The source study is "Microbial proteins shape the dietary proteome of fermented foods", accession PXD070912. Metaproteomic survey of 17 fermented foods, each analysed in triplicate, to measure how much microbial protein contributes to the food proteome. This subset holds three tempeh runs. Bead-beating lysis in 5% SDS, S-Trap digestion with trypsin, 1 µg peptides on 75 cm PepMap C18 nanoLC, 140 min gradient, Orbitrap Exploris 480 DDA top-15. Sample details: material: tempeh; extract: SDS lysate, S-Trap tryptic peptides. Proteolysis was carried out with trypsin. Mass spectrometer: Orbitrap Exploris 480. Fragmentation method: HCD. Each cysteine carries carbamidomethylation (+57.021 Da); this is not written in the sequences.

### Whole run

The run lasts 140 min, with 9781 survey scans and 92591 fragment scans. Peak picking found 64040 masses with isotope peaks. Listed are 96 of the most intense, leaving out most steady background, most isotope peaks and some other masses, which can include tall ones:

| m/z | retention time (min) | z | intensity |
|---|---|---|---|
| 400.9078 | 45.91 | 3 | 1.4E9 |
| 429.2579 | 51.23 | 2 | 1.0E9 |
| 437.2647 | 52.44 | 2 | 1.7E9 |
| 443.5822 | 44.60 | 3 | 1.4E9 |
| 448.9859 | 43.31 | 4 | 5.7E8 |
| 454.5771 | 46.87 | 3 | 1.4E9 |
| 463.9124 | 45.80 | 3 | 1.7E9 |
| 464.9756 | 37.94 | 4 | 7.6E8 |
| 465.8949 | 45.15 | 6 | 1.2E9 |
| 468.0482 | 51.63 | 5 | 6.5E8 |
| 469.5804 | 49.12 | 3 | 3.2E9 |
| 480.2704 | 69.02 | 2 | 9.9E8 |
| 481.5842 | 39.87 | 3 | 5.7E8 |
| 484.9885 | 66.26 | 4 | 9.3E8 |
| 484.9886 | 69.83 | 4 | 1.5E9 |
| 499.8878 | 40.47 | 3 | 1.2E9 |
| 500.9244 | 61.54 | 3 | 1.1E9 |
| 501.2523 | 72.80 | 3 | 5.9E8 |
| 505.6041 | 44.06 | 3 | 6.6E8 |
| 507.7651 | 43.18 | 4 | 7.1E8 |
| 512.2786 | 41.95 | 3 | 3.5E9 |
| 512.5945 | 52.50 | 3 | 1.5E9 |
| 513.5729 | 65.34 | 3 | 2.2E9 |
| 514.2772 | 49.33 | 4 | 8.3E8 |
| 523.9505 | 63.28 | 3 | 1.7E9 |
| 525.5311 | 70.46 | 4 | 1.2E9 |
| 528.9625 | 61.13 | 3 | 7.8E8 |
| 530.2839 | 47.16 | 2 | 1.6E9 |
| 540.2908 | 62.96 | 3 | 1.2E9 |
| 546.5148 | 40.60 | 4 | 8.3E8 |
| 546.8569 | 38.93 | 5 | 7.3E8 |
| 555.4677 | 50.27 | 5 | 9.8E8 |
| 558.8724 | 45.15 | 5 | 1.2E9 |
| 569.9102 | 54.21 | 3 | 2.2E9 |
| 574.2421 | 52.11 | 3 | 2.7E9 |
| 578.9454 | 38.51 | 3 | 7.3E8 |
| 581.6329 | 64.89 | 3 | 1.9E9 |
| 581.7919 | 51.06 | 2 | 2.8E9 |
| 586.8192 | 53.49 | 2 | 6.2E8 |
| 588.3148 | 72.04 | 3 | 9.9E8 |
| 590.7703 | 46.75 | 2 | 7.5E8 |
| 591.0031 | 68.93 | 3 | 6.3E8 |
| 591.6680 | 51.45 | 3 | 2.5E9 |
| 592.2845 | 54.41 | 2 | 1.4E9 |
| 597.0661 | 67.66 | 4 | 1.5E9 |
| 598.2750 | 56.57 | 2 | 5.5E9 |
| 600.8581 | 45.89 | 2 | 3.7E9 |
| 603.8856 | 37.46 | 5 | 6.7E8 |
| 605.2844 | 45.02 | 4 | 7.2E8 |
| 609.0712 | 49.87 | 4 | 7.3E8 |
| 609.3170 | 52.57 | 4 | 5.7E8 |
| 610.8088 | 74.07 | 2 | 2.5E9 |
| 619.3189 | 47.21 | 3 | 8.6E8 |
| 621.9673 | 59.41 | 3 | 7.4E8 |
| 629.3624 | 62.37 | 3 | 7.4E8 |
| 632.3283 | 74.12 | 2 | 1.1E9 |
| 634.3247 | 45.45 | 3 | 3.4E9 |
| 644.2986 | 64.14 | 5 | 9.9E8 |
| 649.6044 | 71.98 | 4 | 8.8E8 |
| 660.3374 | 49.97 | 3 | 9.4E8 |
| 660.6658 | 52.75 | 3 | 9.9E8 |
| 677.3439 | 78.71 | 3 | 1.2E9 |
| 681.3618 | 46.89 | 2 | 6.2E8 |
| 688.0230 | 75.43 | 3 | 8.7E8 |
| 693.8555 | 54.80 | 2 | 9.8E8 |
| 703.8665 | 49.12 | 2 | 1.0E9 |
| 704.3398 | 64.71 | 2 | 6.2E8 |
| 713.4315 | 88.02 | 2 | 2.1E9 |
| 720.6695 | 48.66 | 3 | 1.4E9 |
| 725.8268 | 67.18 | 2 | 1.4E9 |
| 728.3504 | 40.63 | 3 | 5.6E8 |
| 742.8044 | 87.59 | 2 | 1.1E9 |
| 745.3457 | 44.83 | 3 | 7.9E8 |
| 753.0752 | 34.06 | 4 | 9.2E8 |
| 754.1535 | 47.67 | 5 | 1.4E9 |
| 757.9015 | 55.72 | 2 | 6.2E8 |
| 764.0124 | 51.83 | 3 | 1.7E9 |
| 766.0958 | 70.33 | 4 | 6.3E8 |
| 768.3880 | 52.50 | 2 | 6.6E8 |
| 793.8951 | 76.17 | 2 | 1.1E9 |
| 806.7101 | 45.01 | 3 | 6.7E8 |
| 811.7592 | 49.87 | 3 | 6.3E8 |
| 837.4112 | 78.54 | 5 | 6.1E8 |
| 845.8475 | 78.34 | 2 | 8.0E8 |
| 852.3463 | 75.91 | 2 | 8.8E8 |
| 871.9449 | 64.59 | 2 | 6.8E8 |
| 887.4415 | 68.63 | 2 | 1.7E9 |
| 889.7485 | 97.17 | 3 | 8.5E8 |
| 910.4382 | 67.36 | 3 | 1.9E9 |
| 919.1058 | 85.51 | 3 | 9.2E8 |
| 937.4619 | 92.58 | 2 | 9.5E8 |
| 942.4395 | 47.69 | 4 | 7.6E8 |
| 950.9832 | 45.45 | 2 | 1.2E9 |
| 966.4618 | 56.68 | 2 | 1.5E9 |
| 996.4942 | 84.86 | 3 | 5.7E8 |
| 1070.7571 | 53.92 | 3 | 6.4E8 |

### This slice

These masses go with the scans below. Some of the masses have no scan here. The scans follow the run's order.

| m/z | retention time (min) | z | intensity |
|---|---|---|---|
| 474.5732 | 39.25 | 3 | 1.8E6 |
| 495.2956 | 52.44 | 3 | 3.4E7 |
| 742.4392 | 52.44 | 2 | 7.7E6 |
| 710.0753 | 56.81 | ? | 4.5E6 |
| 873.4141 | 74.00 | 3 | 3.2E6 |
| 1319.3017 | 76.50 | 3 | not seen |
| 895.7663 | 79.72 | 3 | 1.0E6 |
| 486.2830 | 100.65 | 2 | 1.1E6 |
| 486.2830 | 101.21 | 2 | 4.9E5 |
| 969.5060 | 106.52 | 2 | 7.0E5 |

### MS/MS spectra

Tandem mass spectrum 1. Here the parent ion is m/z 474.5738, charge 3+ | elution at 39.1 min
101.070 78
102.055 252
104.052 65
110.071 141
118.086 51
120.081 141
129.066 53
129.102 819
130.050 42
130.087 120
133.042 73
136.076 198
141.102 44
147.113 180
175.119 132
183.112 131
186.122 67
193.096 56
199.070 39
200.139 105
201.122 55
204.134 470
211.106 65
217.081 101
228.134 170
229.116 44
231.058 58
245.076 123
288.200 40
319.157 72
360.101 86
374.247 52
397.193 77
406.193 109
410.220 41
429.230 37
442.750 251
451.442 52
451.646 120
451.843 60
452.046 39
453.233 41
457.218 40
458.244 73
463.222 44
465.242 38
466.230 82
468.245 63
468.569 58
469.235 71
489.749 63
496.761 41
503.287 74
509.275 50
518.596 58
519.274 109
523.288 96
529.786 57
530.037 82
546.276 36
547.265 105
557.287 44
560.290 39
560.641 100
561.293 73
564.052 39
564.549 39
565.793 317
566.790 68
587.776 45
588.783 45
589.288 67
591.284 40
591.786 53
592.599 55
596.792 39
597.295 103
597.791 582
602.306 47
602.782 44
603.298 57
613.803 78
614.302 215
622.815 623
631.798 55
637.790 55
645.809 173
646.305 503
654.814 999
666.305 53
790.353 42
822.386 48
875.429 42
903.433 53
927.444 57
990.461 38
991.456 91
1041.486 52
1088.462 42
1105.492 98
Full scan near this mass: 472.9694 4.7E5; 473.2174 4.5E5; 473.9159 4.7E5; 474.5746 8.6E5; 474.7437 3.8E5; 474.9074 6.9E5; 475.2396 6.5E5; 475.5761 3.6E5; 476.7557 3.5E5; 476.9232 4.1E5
Matched peaks: 147.113 is y1; 204.134 is y2; 319.157 is y3; 406.193 is y4; 519.274 is y5; 666.305 is y6; 489.749 is y9^2; 547.265 is y10^2; 597.791 is y11^2; 654.814 is y12^2; 228.134 is b2; 903.433 is b8; 129.102 is y1-18; 130.087 is y1-17; 186.122 is y2-18; 565.793 is y11-64^2; 588.783 is y11-18^2; 589.288 is y11-17^2; 622.815 is y12-64^2; 645.809 is y12-18^2; 646.305 is y12-17^2; 211.106 is b2-17; 200.139 is a2; 468.569 is parent-18^3; 104.052 is imm(M)
Peptide: INTDRGVM(+15.99)LSDGK
Posterior probability: 99%

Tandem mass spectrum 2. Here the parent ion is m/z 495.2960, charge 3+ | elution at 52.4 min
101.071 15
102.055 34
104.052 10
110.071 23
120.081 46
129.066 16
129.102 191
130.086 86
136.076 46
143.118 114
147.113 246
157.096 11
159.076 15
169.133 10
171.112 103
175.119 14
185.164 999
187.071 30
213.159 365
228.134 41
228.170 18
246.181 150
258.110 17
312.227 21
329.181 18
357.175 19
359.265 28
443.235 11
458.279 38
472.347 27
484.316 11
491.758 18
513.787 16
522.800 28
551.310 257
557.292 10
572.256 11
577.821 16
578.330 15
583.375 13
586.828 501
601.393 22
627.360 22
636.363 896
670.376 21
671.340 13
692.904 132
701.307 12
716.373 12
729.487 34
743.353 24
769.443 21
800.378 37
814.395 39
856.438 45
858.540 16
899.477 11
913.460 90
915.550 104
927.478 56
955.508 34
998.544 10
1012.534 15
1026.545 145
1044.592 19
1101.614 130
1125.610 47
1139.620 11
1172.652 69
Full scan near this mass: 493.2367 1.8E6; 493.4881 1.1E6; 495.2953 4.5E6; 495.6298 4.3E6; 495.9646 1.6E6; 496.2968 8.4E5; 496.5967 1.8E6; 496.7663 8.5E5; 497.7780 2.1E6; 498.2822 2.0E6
Matched peaks: 147.113 is y1; 246.181 is y2; 359.265 is y3; 472.347 is y4; 601.393 is y5; 729.487 is y6; 915.550 is y8; 458.279 is y8^2; 1044.592 is y9; 522.800 is y9^2; 1101.614 is y10; 551.310 is y10^2; 1172.652 is y11; 586.828 is y11^2; 636.363 is y12^2; 692.904 is y13^2; 213.159 is b2; 312.227 is b3; 1012.534 is b10; 1125.610 is b11; 129.102 is y1-18; 130.086 is y1-17; 228.170 is y2-18; 583.375 is y5-18; 577.821 is y11-18^2; 627.360 is y12-18^2; 185.164 is a2; 101.071 is int. AG-28; 129.066 is int. AG; 143.118 is int. VA-28; 159.076 is int. GE-28; 171.112 is int. VA; 187.071 is int. GE; 228.134 is int. VAG; 258.110 is int. AGE; 357.175 is int. VAGE; 102.055 is imm(E)
Peptide: VIVAGEGEKEIIVK
Posterior probability: 99%

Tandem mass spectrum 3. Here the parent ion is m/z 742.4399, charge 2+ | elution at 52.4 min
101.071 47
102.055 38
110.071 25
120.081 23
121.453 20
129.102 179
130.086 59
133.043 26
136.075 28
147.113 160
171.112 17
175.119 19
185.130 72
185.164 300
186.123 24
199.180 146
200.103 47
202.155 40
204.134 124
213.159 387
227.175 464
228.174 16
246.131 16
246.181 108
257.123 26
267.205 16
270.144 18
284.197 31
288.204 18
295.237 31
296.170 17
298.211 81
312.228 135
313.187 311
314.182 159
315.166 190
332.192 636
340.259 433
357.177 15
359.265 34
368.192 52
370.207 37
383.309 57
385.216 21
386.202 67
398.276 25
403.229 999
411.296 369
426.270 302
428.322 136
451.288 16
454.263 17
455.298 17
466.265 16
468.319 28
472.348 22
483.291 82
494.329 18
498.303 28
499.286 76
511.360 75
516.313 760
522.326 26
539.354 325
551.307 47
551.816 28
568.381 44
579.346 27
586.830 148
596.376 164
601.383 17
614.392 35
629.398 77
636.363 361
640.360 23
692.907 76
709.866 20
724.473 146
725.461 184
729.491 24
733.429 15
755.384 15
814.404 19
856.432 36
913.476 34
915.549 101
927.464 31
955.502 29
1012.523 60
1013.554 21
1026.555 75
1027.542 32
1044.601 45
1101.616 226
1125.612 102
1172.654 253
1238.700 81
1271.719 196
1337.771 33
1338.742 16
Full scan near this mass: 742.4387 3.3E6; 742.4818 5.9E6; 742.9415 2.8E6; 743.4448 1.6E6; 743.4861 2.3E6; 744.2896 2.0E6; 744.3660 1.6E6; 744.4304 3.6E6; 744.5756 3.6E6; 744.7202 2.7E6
Same neutral mass as scan 2, in a different charge state and at about the same time. Shared peaks include that scan's y8, y9, y10, y10^2, y11, y11^2, y12^2 and y13^2.
Matched peaks: 147.113 is y1; 246.181 is y2; 359.265 is y3; 472.348 is y4; 601.383 is y5; 729.491 is y6; 915.549 is y8; 1044.601 is y9; 1101.616 is y10; 551.307 is y10^2; 1172.654 is y11; 586.830 is y11^2; 1271.719 is y12; 636.363 is y12^2; 692.907 is y13^2; 213.159 is b2; 312.228 is b3; 755.384 is b8; 1012.523 is b10; 1125.612 is b11; 1238.700 is b12; 1337.771 is b13; 129.102 is y1-18; 130.086 is y1-17; 185.164 is a2; 733.429 is parent-18^2; 284.197 is int. IVA; 315.166 is int. GEK; 357.177 is int. VAGE; 102.055 is imm(E)
Peptide: VIVAGEGEKEIIVK
Posterior probability: 99%

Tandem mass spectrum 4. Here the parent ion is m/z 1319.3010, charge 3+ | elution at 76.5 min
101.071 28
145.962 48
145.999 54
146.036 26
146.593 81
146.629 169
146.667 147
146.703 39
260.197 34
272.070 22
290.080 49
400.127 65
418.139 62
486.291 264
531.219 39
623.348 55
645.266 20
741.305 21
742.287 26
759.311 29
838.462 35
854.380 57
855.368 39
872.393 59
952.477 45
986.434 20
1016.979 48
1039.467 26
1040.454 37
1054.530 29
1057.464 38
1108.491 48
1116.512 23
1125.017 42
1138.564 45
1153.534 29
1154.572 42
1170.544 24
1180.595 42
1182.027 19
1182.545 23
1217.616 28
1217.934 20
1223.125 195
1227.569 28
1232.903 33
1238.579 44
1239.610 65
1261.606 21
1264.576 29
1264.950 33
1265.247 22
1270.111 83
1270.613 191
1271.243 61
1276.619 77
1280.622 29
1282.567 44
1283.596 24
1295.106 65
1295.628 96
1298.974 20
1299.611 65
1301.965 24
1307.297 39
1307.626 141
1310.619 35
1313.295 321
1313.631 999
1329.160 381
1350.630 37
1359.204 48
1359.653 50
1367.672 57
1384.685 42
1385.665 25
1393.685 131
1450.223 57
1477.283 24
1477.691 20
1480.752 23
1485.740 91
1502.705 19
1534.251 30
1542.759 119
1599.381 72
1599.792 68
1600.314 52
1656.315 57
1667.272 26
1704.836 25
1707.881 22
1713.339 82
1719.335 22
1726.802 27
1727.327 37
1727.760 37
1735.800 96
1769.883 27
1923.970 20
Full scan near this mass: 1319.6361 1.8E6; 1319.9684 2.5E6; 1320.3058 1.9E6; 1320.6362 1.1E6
Matched peaks: 260.197 is y2; 486.291 is y4; 623.348 is y5; 952.477 is y8; 1138.564 is y9; 1239.610 is y10; 1367.672 is y11; 1480.752 is y12; 1707.881 is y15; 1923.970 is y17; 1154.572 is y20^2; 1223.125 is y21^2; 1280.622 is y22^2; 1329.160 is y23^2; 1393.685 is y24^2; 1450.223 is y25^2; 1485.740 is y26^2; 1542.759 is y27^2; 1656.315 is y29^2; 1713.339 is y30^2; 1769.883 is y31^2; 290.080 is b2; 418.139 is b3; 531.219 is b4; 645.266 is b5; 759.311 is b6; 872.393 is b7; 986.434 is b8; 1057.464 is b9; 1170.544 is b10; 1299.611 is b11; 1016.979 is b17^2; 1125.017 is b19^2; 1153.534 is b20^2; 1182.027 is b21^2; 1238.579 is b22^2; 1295.106 is b23^2; 1502.705 is b26^2; 1667.272 is b29^2; 1735.800 is b30^2; 1350.630 is y11-17; 1384.685 is y24-18^2; 1534.251 is y27-17^2; 1704.836 is y30-17^2; 272.070 is b2-18; 400.127 is b3-18; 741.305 is b6-18; 742.287 is b6-17; 854.380 is b7-18; 855.368 is b7-17; 1039.467 is b9-18; 1040.454 is b9-17; 1282.567 is b11-17; 1116.512 is b19-17^2; 1726.802 is b30-18^2; 1727.327 is b30-17^2; 1313.295 is parent-18^3; 1313.631 is parent-17^3; 101.071 is imm(Q)
Peptide: ECQLNNLNALEPDHRVESEGGLIQTWNSQHPELK
Posterior probability: 99%

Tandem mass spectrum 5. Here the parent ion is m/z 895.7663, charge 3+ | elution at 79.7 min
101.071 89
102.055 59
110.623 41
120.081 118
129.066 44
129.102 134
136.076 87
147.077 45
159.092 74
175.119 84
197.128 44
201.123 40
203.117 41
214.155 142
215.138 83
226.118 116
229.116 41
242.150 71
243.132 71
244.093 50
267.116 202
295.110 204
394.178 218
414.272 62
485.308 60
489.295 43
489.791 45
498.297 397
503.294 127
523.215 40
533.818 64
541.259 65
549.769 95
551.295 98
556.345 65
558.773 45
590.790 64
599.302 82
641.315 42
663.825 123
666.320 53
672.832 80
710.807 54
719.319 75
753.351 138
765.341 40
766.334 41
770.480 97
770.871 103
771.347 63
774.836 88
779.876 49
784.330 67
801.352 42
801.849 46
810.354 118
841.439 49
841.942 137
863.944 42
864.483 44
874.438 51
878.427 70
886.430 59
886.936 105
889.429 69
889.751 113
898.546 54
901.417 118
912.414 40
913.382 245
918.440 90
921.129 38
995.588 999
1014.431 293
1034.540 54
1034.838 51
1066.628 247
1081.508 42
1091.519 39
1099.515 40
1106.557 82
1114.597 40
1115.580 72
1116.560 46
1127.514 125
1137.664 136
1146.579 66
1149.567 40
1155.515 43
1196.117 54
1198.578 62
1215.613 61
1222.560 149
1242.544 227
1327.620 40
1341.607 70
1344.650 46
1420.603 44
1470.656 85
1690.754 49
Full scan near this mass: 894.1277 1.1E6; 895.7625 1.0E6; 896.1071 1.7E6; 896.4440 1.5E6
Matched peaks: 175.119 is y1; 551.295 is y5; 666.320 is y6; 753.351 is y7; 913.382 is y8; 1014.431 is y9; 1127.514 is y10; 1242.544 is y11; 1341.607 is y12; 1470.656 is y13; 1091.519 is y20^2; 1222.560 is y22^2; 242.150 is b2; 918.440 is b8; 558.773 is b10^2; 1215.613 is b11; 1344.650 is b12; 672.832 is b12^2; 779.876 is b14^2; 886.936 is b16^2; 901.417 is b8-17; 1099.515 is b10-17; 549.769 is b10-18^2; 1198.578 is b11-17; 599.302 is b11-18^2; 1327.620 is b12-17; 663.825 is b12-18^2; 770.871 is b14-18^2; 878.427 is b16-17^2; 101.071 is a1; 214.155 is a2; 889.751 is parent-18^3; 641.315 is int. PTVEVD; 102.055 is imm(E); 120.081 is imm(F)
Peptide: QIFDSRGNPTVEVDLTCSDGTFAR
Posterior probability: 90%

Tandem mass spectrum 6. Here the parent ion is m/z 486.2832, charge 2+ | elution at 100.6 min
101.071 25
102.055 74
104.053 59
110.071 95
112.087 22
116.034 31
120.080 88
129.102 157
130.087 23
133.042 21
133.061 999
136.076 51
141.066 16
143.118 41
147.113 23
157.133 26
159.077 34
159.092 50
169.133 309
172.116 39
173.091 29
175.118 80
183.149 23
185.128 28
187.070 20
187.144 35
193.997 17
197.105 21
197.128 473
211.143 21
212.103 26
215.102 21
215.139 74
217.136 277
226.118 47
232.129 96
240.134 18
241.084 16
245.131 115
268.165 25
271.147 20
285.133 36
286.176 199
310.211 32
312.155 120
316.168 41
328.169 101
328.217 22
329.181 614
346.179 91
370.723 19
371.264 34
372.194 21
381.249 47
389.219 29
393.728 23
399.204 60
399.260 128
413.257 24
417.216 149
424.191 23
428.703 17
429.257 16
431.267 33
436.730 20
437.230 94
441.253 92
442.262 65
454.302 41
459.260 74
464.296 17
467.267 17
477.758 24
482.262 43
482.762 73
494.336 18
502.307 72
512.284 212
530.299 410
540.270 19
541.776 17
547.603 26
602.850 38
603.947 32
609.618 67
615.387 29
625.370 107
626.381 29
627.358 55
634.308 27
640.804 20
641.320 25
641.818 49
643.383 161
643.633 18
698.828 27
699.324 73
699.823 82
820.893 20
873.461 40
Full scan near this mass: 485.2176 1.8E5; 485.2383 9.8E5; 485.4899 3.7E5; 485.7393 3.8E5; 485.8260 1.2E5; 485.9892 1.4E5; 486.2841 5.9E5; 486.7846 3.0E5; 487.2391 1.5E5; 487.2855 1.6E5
Matched peaks: 133.061 is y1; 232.129 is y2; 329.181 is y3; 442.262 is y4; 626.381 is y6; 245.131 is b2; 346.179 is b3; 459.260 is b4; 530.299 is b5; 643.383 is b6; 116.034 is y1-17; 215.102 is y2-17; 312.155 is y3-17; 328.169 is b3-18; 441.253 is b4-18; 512.284 is b5-18; 625.370 is b6-18; 217.136 is a2; 431.267 is a4; 502.307 is a5; 615.387 is a6; 157.133 is int. LA-28; 169.133 is int. PV-28; 183.149 is int. IP-28; 185.128 is int. LA; 187.144 is int. IT-28; 197.128 is int. PV; 211.143 is int. IP; 215.139 is int. IT; 268.165 is int. TLA-18; 286.176 is int. TLA; 310.211 is int. IPV; 381.249 is int. AIPV; 399.260 is int. ITLA; 104.053 is imm(M)
Peptide: MITLAIPVN
Posterior probability: 99%

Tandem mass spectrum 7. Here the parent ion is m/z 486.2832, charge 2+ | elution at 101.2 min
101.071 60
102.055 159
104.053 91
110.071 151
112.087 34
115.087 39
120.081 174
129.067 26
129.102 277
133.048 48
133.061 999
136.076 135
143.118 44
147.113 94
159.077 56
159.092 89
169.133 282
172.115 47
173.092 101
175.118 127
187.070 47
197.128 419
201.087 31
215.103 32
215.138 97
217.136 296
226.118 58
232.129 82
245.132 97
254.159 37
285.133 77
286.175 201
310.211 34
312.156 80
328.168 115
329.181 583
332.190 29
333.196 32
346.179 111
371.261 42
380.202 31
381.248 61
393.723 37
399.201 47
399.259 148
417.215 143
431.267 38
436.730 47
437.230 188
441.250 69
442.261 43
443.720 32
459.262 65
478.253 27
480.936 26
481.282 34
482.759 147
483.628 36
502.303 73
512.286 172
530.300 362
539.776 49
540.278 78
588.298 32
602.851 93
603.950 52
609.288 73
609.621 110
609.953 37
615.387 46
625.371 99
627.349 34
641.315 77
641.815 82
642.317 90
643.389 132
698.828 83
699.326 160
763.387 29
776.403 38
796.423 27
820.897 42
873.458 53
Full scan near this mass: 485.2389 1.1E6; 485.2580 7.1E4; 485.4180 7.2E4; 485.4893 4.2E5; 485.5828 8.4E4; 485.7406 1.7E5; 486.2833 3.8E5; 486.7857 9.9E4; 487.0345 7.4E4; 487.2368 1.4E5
Same precursor as scan 6. Recurring here: that scan's b3, b4, b5, b6, y1, y2, y3 and y4.
Matched peaks: 133.061 is y1; 232.129 is y2; 329.181 is y3; 442.261 is y4; 245.132 is b2; 346.179 is b3; 459.262 is b4; 530.300 is b5; 643.389 is b6; 215.103 is y2-17; 312.156 is y3-17; 328.168 is b3-18; 441.250 is b4-18; 512.286 is b5-18; 625.371 is b6-18; 217.136 is a2; 431.267 is a4; 502.303 is a5; 615.387 is a6; 286.175 is int. TLA; 310.211 is int. IPV; 381.248 is int. AIPV; 399.259 is int. ITLA; 104.053 is imm(M)
Peptide: MITLAIPVN
Posterior probability: 99%

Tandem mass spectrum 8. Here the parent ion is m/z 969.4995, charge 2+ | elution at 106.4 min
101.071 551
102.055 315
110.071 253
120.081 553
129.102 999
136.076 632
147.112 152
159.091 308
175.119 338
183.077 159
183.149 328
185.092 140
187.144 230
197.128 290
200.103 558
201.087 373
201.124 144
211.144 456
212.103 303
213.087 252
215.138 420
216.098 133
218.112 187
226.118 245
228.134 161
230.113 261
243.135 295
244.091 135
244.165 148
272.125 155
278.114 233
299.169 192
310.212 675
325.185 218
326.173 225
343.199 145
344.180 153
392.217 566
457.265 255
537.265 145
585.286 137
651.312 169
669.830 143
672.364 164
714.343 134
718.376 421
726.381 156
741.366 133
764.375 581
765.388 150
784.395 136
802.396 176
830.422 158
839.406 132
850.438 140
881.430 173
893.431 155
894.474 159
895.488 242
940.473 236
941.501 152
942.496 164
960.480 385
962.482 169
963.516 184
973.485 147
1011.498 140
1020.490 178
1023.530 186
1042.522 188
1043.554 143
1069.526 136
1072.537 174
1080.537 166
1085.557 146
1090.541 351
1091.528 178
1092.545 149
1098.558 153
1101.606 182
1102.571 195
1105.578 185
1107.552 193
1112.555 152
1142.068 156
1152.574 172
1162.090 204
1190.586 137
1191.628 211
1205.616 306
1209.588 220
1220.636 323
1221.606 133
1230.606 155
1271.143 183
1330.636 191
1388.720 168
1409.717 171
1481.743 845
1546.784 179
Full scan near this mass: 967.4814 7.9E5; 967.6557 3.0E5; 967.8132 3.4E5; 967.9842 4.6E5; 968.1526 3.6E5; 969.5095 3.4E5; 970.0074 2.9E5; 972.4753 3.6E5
Matched peaks: 392.217 is y3; 718.376 is y7; 1481.743 is y14; 741.366 is y14^2; 215.138 is b2; 457.265 is b4; 1107.552 is b10; 1220.636 is b11; 1388.720 is b13; 1546.784 is b15; 197.128 is b2-18; 310.212 is b3-18; 839.406 is b8-18; 187.144 is a2; 212.103 is int. AGT-18; 226.118 is int. PAG; 230.113 is int. AGT; 326.173 is int. TLE-18; 344.180 is int. TLE; 102.055 is imm(E); 110.071 is imm(H); 136.076 is imm(Y)
Peptide: ITLEPGDMIHIPAGTPLY
Posterior probability: 80%
Alternatives: other 20%

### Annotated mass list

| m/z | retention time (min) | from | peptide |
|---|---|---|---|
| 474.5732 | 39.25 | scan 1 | INTDRGVM(+15.99)LSDGK |
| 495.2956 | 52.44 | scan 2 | VIVAGEGEKEIIVK |
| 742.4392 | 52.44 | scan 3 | VIVAGEGEKEIIVK |
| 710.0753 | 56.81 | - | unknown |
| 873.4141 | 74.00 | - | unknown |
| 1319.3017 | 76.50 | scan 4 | ECQLNNLNALEPDHRVESEGGLIQTWNSQHPELK |
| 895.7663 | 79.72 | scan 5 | QIFDSRGNPTVEVDLTCSDGTFAR |
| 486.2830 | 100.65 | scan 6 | MITLAIPVN |
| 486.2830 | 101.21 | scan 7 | MITLAIPVN |
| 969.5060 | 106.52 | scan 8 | ITLEPGDMIHIPAGTPLY (uncertain) |